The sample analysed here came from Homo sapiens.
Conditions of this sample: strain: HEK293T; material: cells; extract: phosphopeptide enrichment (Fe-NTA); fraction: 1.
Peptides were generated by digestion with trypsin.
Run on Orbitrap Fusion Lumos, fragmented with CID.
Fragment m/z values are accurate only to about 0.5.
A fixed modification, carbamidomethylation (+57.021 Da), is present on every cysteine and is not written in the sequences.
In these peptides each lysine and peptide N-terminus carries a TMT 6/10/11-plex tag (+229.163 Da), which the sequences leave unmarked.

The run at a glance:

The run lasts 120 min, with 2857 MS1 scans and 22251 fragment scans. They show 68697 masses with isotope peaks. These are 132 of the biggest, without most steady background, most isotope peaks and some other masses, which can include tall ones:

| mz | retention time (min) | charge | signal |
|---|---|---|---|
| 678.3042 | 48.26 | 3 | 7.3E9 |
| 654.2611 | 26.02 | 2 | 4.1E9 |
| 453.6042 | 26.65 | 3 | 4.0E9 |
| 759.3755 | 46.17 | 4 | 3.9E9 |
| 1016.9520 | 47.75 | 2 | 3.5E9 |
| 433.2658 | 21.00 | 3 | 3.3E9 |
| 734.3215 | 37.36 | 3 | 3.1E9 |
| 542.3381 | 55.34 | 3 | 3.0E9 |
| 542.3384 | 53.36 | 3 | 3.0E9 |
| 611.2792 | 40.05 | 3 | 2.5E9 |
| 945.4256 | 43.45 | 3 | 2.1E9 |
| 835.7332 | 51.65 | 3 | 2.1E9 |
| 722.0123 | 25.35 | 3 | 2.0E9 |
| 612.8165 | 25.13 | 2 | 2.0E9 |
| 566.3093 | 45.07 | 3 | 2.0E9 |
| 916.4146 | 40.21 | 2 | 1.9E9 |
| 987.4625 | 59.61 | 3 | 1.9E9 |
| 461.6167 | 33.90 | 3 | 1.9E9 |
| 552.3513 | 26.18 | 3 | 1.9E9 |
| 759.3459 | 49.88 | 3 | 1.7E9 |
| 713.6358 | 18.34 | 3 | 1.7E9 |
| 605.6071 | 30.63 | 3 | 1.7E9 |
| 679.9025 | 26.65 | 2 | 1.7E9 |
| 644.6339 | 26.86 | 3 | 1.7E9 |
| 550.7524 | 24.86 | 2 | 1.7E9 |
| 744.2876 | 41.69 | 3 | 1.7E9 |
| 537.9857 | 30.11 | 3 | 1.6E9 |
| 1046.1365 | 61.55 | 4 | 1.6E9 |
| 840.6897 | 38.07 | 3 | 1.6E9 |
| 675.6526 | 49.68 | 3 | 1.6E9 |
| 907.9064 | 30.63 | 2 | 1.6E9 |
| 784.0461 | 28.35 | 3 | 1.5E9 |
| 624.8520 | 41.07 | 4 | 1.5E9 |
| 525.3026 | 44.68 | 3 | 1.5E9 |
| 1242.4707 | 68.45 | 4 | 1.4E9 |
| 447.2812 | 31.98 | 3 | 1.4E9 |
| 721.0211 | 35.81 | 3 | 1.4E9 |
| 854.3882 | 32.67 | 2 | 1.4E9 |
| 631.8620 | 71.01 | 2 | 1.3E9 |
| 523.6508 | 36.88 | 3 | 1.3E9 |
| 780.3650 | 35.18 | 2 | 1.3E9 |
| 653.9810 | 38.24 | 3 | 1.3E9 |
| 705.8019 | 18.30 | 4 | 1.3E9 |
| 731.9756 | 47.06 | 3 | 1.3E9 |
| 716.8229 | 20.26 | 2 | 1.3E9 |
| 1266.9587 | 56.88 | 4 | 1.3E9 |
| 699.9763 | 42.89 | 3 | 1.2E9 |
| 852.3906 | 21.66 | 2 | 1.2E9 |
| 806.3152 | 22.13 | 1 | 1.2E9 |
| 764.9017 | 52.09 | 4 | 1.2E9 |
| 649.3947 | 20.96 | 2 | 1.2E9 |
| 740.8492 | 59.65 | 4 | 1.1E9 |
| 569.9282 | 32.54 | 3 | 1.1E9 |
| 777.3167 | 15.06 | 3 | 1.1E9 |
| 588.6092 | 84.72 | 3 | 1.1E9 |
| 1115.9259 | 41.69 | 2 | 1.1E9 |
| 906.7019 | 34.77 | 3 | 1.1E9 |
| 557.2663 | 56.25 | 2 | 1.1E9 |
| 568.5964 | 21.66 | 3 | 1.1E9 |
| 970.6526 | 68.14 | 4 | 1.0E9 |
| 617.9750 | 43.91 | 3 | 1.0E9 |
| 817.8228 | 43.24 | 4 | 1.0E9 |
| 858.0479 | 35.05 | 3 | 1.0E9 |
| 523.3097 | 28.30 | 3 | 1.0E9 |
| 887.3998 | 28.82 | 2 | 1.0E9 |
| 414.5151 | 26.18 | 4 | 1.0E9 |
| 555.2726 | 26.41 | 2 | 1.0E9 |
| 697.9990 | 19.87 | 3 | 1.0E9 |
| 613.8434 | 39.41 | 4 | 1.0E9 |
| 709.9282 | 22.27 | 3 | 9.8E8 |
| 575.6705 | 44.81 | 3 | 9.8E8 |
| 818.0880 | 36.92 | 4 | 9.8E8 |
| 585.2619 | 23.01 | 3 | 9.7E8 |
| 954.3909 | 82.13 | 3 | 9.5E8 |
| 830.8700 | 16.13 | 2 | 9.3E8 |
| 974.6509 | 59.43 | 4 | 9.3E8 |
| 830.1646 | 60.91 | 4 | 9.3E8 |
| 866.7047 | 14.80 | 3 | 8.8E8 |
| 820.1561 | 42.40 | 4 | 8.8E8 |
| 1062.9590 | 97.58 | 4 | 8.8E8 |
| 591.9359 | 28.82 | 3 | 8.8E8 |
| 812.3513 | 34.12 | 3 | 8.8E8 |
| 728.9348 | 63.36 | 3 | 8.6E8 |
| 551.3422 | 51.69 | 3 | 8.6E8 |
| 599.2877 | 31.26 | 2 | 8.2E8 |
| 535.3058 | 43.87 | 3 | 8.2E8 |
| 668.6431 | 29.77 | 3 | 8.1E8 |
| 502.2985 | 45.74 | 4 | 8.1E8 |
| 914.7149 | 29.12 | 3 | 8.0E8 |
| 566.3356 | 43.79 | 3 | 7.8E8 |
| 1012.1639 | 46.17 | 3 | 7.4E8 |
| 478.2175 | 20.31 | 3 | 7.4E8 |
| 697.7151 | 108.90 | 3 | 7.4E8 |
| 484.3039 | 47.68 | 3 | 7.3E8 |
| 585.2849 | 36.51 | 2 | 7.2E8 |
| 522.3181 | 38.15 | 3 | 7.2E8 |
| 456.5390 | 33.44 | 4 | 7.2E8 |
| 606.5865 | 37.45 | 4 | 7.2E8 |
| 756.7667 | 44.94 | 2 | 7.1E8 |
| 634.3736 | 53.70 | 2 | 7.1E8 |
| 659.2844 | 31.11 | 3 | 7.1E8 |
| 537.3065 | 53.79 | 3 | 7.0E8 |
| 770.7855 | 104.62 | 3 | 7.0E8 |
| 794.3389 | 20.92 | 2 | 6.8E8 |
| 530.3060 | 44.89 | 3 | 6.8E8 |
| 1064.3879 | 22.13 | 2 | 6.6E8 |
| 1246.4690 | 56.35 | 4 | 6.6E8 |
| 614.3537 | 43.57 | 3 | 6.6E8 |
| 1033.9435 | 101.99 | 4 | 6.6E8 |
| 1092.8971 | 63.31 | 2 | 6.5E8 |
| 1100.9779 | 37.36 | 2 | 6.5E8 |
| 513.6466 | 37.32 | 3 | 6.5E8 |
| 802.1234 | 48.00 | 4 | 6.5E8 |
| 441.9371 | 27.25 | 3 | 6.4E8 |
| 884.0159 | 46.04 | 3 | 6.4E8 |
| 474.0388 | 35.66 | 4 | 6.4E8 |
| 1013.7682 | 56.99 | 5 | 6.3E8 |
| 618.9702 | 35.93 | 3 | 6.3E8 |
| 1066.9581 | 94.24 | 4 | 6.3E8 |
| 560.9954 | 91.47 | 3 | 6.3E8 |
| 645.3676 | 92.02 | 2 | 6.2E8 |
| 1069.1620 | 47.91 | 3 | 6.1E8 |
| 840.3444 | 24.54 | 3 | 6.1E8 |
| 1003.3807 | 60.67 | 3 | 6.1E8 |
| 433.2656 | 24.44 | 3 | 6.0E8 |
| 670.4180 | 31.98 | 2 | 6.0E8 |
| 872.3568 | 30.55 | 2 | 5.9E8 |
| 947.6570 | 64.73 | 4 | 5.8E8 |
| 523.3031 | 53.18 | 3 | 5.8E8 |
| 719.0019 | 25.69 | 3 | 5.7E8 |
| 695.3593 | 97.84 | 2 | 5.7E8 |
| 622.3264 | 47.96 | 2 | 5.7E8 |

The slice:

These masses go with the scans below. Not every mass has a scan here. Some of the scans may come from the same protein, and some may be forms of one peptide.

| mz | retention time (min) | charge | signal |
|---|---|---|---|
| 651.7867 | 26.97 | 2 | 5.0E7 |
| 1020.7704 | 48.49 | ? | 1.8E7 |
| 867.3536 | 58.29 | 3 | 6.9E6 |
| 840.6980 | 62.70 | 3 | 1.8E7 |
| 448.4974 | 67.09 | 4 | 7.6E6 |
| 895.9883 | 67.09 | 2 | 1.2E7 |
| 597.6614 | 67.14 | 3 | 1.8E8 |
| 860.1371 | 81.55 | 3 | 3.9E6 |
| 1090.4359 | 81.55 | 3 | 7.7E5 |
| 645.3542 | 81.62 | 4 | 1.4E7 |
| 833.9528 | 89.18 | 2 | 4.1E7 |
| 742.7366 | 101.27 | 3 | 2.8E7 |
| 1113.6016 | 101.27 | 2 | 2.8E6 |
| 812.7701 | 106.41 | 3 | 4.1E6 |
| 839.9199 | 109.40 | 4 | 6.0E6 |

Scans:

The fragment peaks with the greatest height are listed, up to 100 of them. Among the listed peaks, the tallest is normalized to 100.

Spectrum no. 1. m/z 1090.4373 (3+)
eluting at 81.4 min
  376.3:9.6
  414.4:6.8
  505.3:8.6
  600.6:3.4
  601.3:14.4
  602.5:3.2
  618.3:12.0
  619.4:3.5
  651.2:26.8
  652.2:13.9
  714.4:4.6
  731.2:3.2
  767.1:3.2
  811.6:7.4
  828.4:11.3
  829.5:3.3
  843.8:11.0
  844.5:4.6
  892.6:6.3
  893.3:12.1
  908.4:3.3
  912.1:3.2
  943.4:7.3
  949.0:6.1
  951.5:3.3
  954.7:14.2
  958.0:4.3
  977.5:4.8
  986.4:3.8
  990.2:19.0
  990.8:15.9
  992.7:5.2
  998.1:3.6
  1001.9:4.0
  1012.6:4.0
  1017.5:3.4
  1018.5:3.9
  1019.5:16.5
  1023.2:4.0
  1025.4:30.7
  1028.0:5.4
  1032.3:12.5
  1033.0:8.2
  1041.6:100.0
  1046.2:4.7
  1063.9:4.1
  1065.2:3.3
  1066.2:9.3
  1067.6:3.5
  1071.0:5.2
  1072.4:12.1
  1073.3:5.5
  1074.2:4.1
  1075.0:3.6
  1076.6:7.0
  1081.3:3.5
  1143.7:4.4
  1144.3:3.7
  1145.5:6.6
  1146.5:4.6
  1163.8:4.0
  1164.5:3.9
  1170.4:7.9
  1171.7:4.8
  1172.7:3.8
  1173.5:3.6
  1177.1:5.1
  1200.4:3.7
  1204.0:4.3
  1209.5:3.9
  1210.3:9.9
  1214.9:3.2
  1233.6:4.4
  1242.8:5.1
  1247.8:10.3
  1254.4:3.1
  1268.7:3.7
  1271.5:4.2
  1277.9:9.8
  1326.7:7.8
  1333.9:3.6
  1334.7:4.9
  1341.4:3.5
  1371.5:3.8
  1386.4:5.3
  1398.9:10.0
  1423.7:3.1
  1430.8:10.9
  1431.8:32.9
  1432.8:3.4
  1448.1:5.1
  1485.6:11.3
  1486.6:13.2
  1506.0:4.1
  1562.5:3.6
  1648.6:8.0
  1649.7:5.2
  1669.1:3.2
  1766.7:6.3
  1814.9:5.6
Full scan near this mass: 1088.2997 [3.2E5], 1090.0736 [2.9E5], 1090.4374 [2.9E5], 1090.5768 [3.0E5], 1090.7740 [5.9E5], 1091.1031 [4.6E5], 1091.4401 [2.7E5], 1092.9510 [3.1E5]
Putative IDs:
* QEET[+79.9663]DEETDVYS[+79.9663]NS[+79.9663]DDDPILEK (80%)
* QEET[+79.9663]DEETDVY[+79.9663]SNS[+79.9663]DDDPILEK (5%)
The site of the modification is ambiguous.
Matched peaks, assuming the first: {"376.3": "y1", "505.3": "y2", "601.3": "y3-NH3", "602.5": "y3-NH3 13C", "618.3": "y3", "619.4": "y3 13C", "714.4": "y4-NH3", "828.4": "y5", "829.5": "y5 13C", "843.8": "y12-H3PO4++", "893.3": "y12++ or y13-H3PO4++", "908.4": "b12++", "990.8": "y14-H2O++", "1066.2": "y16-H3PO4++", "1072.4": "b7-H3PO4", "1073.3": "b7-H3PO4 13C", "1170.4": "b7", "1242.8": "y9-H3PO4", "1271.5": "b8", "1277.9": "b19-H3PO4++", "1386.4": "b9", "1398.9": "b21-H3PO4++", "1485.6": "b10", "1648.6": "b11", "1649.7": "b11 13C"}

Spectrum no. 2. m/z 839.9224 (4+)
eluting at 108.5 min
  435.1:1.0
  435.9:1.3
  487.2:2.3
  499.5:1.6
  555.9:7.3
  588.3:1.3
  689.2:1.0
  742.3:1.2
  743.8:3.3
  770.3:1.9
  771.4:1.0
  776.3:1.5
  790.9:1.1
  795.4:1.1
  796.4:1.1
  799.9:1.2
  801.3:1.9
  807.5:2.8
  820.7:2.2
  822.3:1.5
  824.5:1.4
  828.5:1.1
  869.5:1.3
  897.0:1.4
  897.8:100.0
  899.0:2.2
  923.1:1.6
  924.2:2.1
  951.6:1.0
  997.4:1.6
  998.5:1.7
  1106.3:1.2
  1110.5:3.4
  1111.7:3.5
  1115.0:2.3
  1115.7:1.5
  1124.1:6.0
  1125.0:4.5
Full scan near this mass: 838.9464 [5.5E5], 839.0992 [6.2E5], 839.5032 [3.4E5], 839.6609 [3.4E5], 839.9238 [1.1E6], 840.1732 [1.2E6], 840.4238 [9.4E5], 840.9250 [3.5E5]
Putative IDs:
* VVLGDGVQLPPGDYSTT[+79.9663]PGGTLFSTTPGGTR (45%)
* VVLGDGVQLPPGDYS[+79.9663]TTPGGTLFSTTPGGTR (20%)
* VVLGDGVQLPPGDYST[+79.9663]TPGGTLFSTTPGGTR (10%)
* VVLGDGVQLPPGDYSTTPGGT[+79.9663]LFSTTPGGTR (10%)
The site of the modification is ambiguous.
Matched peaks, assuming the first: {"487.2": "y5", "555.9": "b9++", "1115.0": "y22-H2O++", "1124.1": "y22++"}

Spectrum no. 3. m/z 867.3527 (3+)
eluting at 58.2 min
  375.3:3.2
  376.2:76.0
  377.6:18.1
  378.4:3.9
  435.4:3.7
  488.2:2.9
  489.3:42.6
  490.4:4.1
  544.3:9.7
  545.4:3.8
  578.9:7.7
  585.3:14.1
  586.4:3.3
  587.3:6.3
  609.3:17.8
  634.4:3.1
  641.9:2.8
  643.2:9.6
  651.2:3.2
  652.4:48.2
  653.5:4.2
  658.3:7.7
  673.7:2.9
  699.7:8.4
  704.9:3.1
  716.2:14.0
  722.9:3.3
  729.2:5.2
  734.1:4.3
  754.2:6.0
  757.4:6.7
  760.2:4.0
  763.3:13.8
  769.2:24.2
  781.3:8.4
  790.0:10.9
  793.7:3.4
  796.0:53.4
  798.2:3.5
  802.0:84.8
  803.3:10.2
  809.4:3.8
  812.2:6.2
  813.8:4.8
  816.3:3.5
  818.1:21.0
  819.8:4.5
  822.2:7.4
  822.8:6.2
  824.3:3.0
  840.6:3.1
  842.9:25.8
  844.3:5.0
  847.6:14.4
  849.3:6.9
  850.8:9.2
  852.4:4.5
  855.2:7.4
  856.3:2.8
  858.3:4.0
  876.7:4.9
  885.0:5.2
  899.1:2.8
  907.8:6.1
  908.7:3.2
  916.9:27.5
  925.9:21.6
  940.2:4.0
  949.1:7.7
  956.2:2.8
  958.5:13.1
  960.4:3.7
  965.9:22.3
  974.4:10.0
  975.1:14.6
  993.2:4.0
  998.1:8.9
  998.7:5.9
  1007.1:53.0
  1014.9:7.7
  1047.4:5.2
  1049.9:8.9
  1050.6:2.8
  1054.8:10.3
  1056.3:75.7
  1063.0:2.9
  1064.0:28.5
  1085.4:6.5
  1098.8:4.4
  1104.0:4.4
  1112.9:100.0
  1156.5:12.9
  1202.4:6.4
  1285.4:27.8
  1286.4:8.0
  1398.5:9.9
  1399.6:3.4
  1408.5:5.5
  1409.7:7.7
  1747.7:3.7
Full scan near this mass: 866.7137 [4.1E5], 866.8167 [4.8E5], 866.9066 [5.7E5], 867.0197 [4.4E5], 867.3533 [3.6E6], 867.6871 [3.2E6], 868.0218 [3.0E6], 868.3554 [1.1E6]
Putative IDs:
* DNQESS[+79.9663]DAELS[+79.9663]S[+79.9663]SEYIK (35%)
* DNQESS[+79.9663]DAELS[+79.9663]SS[+79.9663]EYIK (35%)
* DNQES[+79.9663]SDAELS[+79.9663]S[+79.9663]SEYIK (15%)
* DNQES[+79.9663]SDAELS[+79.9663]SS[+79.9663]EYIK (10%)
The site of the modification is ambiguous.
Matched peaks, assuming the first: {"376.2": "y1", "489.3": "y2", "490.4": "y2 13C", "578.9": "b8++", "587.3": "b3", "609.3": "y8-H3PO4++", "643.2": "b9++", "652.4": "y3", "653.5": "y3 13C", "658.3": "y8++", "673.7": "y9-H3PO4++", "699.7": "b10++", "716.2": "b4", "722.9": "y9++", "781.3": "y4", "803.3": "b5", "818.1": "b12-H3PO4++", "850.8": "y12-H3PO4++", "925.9": "b14-H3PO4++", "958.5": "y14-H3PO4++", "965.9": "b14-H2O++", "975.1": "b14++", "1007.1": "y14++ or b15-H3PO4++", "1056.3": "b15++", "1064.0": "b16-H3PO4++", "1085.4": "b7", "1112.9": "b16++", "1156.5": "b8", "1202.4": "y7", "1285.4": "b9", "1286.4": "b9 13C", "1398.5": "b10", "1399.6": "b10 13C"}

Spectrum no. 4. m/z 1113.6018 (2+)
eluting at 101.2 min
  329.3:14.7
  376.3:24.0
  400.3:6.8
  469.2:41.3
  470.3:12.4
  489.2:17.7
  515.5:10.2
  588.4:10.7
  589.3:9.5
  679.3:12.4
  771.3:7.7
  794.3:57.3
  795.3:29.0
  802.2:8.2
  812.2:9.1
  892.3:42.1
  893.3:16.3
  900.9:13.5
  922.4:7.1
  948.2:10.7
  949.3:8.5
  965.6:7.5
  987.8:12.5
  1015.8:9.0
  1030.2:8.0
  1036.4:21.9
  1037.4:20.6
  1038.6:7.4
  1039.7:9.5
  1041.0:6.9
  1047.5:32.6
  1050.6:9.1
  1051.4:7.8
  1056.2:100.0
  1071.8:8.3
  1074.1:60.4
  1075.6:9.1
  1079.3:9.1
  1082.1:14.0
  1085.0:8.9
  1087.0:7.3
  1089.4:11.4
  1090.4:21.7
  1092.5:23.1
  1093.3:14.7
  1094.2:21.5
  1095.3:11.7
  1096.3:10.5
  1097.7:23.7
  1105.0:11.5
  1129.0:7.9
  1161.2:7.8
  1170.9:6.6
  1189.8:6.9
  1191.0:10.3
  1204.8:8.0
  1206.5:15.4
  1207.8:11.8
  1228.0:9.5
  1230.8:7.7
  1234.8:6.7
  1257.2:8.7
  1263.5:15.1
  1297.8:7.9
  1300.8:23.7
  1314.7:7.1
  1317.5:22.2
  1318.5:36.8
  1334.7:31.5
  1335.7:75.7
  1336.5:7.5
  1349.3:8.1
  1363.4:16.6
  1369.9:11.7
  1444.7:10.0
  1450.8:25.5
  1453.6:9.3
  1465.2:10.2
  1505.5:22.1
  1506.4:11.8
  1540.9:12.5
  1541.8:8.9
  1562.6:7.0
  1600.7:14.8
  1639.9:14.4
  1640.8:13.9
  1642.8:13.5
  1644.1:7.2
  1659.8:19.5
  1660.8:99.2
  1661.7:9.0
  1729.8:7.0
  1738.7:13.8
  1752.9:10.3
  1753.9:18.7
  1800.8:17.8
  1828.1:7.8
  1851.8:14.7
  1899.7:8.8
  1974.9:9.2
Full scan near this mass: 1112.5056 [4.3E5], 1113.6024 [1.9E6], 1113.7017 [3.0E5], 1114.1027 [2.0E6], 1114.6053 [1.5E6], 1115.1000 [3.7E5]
Putative IDs:
* VAS[+79.9663]PLDQNGSFNVVIK (99%)
Matched peaks: {"329.3": "b1", "376.3": "y1", "400.3": "b2", "469.2": "b3-H3PO4", "470.3": "b3-H3PO4 13C", "489.2": "y2", "588.4": "y3", "679.3": "b5-H3PO4", "794.3": "b6-H3PO4", "795.3": "b6-H3PO4 13C", "892.3": "b6", "893.3": "b6 13C", "922.4": "b7-H3PO4", "1036.4": "b8-H3PO4", "1075.6": "y8-NH3", "1092.5": "y8", "1093.3": "y8 13C", "1206.5": "y9", "1334.7": "y10", "1540.9": "b13-H3PO4", "1541.8": "b13-H3PO4 13C", "1562.6": "y12", "1639.9": "b14-H3PO4", "1640.8": "b14-H3PO4 13C", "1642.8": "y13-NH3", "1659.8": "y13", "1752.9": "b15-H3PO4"}

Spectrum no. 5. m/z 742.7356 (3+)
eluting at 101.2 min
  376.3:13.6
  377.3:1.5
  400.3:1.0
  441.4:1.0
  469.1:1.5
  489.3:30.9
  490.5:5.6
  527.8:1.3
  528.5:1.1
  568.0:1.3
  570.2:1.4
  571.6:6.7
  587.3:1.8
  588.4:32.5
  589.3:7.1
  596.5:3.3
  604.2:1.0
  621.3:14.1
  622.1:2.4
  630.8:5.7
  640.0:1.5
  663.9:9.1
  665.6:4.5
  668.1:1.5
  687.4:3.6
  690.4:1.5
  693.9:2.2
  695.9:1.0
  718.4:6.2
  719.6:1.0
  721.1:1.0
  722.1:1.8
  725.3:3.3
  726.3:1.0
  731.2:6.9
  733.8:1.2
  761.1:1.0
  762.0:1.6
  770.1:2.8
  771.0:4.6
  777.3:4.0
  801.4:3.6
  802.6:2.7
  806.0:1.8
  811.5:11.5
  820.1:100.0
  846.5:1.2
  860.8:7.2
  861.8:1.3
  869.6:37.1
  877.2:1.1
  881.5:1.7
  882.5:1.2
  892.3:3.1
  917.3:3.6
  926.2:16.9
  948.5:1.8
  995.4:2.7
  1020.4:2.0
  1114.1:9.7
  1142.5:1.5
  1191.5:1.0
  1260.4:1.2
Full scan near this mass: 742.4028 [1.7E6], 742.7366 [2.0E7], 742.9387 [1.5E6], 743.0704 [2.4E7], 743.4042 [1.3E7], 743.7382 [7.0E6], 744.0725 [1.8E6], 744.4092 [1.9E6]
The same neutral mass as scan 4, in a different charge state and at about the same time. Recurring here: that scan's b6, y1, y2 and y3.
Putative IDs:
* VAS[+79.9663]PLDQNGSFNVVIK (99%)
Matched peaks: {"376.3": "y1", "377.3": "y1 13C", "489.3": "y2", "490.5": "y2 13C", "588.4": "y3", "589.3": "y3 13C", "596.5": "b9++", "630.8": "b10-H2O++", "687.4": "y4", "725.3": "y11++", "771.0": "b13-H3PO4++", "777.3": "b5", "801.4": "y5", "820.1": "b13++", "869.6": "b14++", "892.3": "b6", "926.2": "b15++", "1020.4": "b7"}

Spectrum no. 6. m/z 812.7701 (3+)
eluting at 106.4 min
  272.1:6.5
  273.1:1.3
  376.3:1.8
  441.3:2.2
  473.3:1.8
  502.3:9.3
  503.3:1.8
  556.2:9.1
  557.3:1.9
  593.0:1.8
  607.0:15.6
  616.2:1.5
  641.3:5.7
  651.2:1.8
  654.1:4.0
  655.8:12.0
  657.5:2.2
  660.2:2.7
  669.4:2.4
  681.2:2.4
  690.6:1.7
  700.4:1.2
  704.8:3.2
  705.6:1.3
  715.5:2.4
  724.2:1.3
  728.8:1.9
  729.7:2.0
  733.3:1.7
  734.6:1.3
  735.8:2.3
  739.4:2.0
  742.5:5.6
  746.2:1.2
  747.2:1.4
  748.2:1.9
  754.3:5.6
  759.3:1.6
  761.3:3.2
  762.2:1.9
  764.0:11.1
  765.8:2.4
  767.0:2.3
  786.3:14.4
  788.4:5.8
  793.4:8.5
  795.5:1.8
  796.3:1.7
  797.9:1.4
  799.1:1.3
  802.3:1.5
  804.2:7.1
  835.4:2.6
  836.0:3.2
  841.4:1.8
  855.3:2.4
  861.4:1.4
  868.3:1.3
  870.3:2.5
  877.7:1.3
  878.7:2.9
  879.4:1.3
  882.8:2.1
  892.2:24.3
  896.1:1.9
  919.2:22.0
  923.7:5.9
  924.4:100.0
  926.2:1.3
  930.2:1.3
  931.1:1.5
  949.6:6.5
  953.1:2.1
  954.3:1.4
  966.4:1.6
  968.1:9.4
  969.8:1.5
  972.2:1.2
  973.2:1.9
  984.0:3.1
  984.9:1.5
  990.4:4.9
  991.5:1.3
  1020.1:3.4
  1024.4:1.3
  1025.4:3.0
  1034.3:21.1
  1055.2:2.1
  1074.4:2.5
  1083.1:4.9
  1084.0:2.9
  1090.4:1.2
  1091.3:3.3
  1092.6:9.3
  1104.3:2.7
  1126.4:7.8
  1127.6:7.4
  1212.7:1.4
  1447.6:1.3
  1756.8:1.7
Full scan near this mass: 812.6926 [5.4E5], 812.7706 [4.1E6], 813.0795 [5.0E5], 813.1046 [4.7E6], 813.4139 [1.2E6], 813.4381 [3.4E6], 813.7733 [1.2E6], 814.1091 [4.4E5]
Putative IDs:
* AAS[+79.9663]DIWKPVLSIDTEPR (99%)
Matched peaks: {"272.1": "y2", "441.3": "b3-H3PO4", "502.3": "y4", "503.3": "y4 13C", "556.2": "b4-H3PO4", "557.3": "b4-H3PO4 13C", "607.0": "b7-H3PO4++", "654.1": "b4", "655.8": "b7++ or b8-H3PO4++", "669.4": "b5-H3PO4", "739.4": "a5", "742.5": "y11++", "761.3": "b10-H3PO4++", "835.4": "y12++", "855.3": "b6-H3PO4", "892.2": "y13++", "919.2": "b13-H3PO4++", "949.6": "y14++", "968.1": "b13++", "984.0": "y15-H3PO4++", "1034.3": "b15-H3PO4++", "1126.4": "y10"}

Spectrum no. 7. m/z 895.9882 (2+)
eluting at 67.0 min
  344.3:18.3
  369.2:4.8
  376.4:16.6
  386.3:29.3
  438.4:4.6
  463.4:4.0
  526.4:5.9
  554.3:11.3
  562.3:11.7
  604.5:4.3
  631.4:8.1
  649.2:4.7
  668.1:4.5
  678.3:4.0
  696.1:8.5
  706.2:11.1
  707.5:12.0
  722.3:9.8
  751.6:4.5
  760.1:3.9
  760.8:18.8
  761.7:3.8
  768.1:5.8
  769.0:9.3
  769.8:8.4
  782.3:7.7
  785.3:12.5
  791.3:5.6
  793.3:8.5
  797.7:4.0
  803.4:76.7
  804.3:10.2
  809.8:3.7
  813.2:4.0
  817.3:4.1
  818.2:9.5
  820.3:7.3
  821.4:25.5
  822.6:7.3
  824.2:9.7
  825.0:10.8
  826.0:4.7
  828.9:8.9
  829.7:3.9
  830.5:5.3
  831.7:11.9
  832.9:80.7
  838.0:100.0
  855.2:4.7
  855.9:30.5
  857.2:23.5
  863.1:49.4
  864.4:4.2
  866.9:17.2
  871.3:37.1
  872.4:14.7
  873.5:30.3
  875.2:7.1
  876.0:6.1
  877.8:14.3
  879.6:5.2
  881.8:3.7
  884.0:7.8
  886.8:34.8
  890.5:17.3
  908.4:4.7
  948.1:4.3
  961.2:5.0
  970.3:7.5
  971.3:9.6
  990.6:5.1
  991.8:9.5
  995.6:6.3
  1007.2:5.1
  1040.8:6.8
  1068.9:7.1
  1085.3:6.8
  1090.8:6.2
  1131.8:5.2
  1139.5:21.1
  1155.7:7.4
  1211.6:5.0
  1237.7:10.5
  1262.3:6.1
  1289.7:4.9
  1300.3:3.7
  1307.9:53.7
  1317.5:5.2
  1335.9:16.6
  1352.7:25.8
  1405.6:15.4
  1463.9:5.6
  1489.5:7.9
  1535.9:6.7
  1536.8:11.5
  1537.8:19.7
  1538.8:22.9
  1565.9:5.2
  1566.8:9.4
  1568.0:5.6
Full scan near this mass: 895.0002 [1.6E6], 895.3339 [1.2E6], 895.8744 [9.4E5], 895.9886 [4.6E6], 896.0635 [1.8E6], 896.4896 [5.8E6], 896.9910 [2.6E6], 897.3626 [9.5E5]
Putative IDs:
* RPAPAVS[+79.9663]PGSWK (95%)
Matched peaks: {"554.3": "b3", "562.3": "y2", "649.2": "y3", "706.2": "y4", "722.3": "b5", "785.3": "y5-H2O", "803.4": "y5", "804.3": "y5 13C", "821.4": "b6", "822.6": "b6 13C", "886.8": "parent-H2O++", "890.5": "b7-H3PO4", "1139.5": "y9-H3PO4", "1211.6": "b10-H2O", "1317.5": "b11-H3PO4", "1405.6": "y11"}

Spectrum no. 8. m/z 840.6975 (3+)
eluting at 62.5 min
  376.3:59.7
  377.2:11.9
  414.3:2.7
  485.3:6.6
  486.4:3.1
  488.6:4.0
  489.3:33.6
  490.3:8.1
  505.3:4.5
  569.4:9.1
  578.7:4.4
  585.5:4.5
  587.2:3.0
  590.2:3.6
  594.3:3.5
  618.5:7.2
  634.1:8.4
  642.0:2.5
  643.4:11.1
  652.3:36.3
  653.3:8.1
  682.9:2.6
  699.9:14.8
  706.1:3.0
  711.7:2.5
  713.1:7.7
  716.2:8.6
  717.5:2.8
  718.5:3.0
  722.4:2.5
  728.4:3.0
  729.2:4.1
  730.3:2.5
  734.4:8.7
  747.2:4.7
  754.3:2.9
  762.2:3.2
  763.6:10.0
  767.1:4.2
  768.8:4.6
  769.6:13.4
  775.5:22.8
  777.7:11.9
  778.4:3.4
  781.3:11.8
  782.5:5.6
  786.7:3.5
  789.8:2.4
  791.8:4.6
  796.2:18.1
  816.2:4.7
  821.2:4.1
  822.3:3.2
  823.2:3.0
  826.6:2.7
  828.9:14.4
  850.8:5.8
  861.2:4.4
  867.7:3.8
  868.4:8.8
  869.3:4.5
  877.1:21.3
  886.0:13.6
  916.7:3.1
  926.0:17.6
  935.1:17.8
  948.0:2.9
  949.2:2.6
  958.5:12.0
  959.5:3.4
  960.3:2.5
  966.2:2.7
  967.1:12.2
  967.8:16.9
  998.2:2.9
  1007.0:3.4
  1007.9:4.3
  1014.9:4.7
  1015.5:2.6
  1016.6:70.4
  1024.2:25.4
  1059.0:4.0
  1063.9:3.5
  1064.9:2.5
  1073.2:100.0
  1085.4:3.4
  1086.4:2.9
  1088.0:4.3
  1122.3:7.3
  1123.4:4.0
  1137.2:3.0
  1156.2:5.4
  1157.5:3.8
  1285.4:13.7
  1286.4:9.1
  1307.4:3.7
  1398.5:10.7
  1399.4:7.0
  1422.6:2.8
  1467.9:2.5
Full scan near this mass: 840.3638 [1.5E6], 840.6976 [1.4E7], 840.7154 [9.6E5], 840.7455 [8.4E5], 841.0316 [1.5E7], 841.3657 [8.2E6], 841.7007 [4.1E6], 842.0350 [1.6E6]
Putative IDs:
* DNQES[+79.9663]SDAELS[+79.9663]SSEYIK (50%)
* DNQESS[+79.9663]DAELS[+79.9663]SSEYIK (30%)
* DNQES[+79.9663]SDAELSS[+79.9663]SEYIK (10%)
* DNQESS[+79.9663]DAELSS[+79.9663]SEYIK (5%)
The site of the modification is ambiguous.
Matched peaks, assuming the first: {"376.3": "y1", "377.2": "y1 13C", "489.3": "y2", "490.3": "y2 13C", "569.4": "y8-H3PO4++", "578.7": "b8++", "587.2": "b3", "594.3": "b9-H3PO4++", "634.1": "b9-H2O++ or y9-H3PO4++", "643.4": "b9++", "652.3": "y3", "653.3": "y3 13C", "682.9": "y9++", "699.9": "b10++", "716.2": "b4", "734.4": "b11-H3PO4++", "777.7": "b12-H3PO4++", "781.3": "y4", "782.5": "y4 13C", "868.4": "y5", "869.3": "y5 13C", "886.0": "b14-H3PO4++", "926.0": "b14-H2O++", "935.1": "b14++", "958.5": "y14-H2O++", "967.1": "y14++ or b15-H3PO4++", "1016.6": "b15++", "1024.2": "b16-H3PO4++", "1073.2": "b16++", "1085.4": "b7", "1086.4": "b7 13C", "1285.4": "b9", "1286.4": "b9 13C", "1398.5": "b10", "1399.4": "b10 13C"}

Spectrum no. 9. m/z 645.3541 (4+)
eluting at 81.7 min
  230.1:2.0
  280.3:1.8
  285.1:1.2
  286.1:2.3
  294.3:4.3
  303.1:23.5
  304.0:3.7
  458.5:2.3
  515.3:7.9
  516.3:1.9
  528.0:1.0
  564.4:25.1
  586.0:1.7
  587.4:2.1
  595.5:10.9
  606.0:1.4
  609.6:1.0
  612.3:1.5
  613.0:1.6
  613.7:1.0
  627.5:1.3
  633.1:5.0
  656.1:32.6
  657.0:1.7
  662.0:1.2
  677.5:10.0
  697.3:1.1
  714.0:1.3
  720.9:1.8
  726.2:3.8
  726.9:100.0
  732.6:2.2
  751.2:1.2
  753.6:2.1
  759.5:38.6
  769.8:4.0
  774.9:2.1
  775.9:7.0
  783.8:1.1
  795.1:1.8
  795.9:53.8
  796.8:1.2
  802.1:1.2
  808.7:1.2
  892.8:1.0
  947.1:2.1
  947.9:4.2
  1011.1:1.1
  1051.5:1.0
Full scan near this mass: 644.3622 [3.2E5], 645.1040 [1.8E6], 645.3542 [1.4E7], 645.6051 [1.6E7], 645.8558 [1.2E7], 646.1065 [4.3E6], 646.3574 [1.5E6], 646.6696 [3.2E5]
Putative IDs:
* KPSGSPDLWKLS[+79.9663]PDQR (99%)
Matched peaks: {"286.1": "y2-NH3", "294.3": "b1++", "303.1": "y2", "458.5": "b5++", "515.3": "y4", "516.3": "y4 13C", "564.4": "b7++", "587.4": "b1", "595.5": "b10+++", "656.1": "b12-H3PO4+++", "677.5": "y9-H3PO4++", "753.6": "b3-H2O", "759.5": "b14+++", "774.9": "y10-H2O++"}

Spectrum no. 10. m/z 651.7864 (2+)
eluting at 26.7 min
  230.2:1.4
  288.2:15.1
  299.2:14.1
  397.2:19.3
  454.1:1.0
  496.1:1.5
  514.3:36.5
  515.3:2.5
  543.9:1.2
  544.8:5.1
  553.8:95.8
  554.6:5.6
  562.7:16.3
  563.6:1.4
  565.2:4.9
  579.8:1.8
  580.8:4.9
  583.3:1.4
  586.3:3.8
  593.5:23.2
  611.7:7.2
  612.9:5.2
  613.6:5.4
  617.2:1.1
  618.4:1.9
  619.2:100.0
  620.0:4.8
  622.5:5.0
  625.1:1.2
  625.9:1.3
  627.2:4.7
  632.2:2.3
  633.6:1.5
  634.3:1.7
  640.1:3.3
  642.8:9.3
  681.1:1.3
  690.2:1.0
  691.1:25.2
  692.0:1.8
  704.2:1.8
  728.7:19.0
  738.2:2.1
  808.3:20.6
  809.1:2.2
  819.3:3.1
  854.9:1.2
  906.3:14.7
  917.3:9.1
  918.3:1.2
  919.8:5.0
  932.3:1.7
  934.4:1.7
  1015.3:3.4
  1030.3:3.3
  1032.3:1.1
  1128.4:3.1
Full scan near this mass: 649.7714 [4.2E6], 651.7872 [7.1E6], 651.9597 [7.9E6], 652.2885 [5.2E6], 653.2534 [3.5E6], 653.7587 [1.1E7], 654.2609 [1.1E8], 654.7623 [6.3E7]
Putative IDs:
* S[+79.9663]PAGS[+79.9663]PELR (99%)
Matched peaks: {"288.2": "y2", "397.2": "b1", "514.3": "y4", "515.3": "y4 13C", "565.2": "b3", "583.3": "y5-H3PO4", "642.8": "parent-H2O++", "691.1": "b5-H3PO4", "692.0": "b5-H3PO4 13C", "738.2": "y6", "906.3": "y8", "917.3": "b7-H3PO4", "918.3": "b7-H3PO4 13C", "1015.3": "b7", "1128.4": "b8"}

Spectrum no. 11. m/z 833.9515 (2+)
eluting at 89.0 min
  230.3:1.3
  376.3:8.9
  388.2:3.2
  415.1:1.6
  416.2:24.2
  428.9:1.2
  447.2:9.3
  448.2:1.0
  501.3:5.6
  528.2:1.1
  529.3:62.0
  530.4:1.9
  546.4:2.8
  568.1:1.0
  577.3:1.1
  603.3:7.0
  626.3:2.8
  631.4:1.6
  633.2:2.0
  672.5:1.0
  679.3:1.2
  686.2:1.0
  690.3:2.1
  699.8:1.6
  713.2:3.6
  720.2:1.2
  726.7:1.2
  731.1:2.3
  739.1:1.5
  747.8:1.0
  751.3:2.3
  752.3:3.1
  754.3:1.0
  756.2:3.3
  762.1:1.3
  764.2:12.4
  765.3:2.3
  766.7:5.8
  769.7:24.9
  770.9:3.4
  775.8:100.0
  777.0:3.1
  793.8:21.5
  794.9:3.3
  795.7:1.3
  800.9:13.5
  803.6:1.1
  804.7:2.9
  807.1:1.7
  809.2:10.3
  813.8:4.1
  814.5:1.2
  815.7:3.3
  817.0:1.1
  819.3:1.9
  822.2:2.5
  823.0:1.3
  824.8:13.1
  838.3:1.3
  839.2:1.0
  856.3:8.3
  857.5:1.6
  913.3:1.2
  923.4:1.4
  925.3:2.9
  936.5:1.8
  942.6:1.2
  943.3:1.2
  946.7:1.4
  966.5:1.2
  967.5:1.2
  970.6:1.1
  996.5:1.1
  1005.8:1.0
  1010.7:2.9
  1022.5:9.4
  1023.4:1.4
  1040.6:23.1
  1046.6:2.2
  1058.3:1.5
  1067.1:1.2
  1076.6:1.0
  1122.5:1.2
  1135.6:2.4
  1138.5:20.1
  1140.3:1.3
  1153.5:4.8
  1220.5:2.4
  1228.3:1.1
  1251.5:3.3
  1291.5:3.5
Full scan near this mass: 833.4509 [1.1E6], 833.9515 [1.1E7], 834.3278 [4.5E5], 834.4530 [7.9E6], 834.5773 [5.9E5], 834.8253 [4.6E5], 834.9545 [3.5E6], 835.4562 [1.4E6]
Putative IDs:
* WLPSSPS[+79.9663]GVAK (50%)
* WLPSS[+79.9663]PSGVAK (45%)
The site of the modification is ambiguous.
Matched peaks, assuming the first: {"376.3": "y1", "388.2": "a1", "416.2": "b1", "447.2": "y2", "448.2": "y2 13C", "501.3": "a2", "529.3": "b2", "530.4": "b2 13C", "546.4": "y3", "603.3": "y4", "713.2": "b4", "752.3": "y5-H2O", "824.8": "parent-H2O++", "856.3": "y7-H3PO4", "966.5": "b7-H3PO4", "1040.6": "y9-H3PO4", "1046.6": "b7-H2O", "1138.5": "y9", "1153.5": "y10-H3PO4", "1220.5": "b9", "1251.5": "y10", "1291.5": "b10"}

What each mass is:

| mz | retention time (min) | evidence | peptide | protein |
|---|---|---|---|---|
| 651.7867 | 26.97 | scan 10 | S[+79.9663]PAGS[+79.9663]PELR | CHAMP1 |
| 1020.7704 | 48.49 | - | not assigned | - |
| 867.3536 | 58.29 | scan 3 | DNQESS[+79.9663]DAELS[+79.9663]S[+79.9663]SEYIK (site uncertain) | CHAMP1 |
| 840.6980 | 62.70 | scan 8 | DNQES[+79.9663]SDAELS[+79.9663]SSEYIK (site uncertain) | CHAMP1 |
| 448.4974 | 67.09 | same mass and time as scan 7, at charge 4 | RPAPAVS[+79.9663]PGSWK | CHAMP1 |
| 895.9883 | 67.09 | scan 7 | RPAPAVS[+79.9663]PGSWK | CHAMP1 |
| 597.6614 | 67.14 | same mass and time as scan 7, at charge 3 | RPAPAVS[+79.9663]PGSWK | CHAMP1 |
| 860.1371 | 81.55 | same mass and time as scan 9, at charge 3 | KPSGSPDLWKLS[+79.9663]PDQR | CHAMP1 |
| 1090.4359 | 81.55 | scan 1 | QEET[+79.9663]DEETDVYS[+79.9663]NS[+79.9663]DDDPILEK (site uncertain) | MGA |
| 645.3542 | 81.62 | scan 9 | KPSGSPDLWKLS[+79.9663]PDQR | CHAMP1 |
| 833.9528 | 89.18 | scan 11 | WLPSSPS[+79.9663]GVAK (site uncertain) | MGA |
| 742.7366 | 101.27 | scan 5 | VAS[+79.9663]PLDQNGSFNVVIK | MGA |
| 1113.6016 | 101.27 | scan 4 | VAS[+79.9663]PLDQNGSFNVVIK | MGA |
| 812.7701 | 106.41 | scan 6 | AAS[+79.9663]DIWKPVLSIDTEPR | CHAMP1 |
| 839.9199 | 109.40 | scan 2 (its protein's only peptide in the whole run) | VVLGDGVQLPPGDYSTT[+79.9663]PGGTLFSTTPGGTR (only a guess) | EIF4EBP1, if the peptide is right (rests on one peptide) |

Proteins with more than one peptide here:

- Scans 1, 4, 5 and 11: 3 peptides of MAX gene-associated protein (MGA, Q8IWI9). These scans cover residues 367-382, 404-425 and 445-455 of its 3065 residues.
- Scans 3, 6, 7, 8, 9 and 10: 5 peptides of Chromosome alignment-maintaining phosphoprotein 1 (CHAMP1, Q96JM3). These scans cover residues 302-313, 432-456, 510-526 and 622-638 of its 812 residues.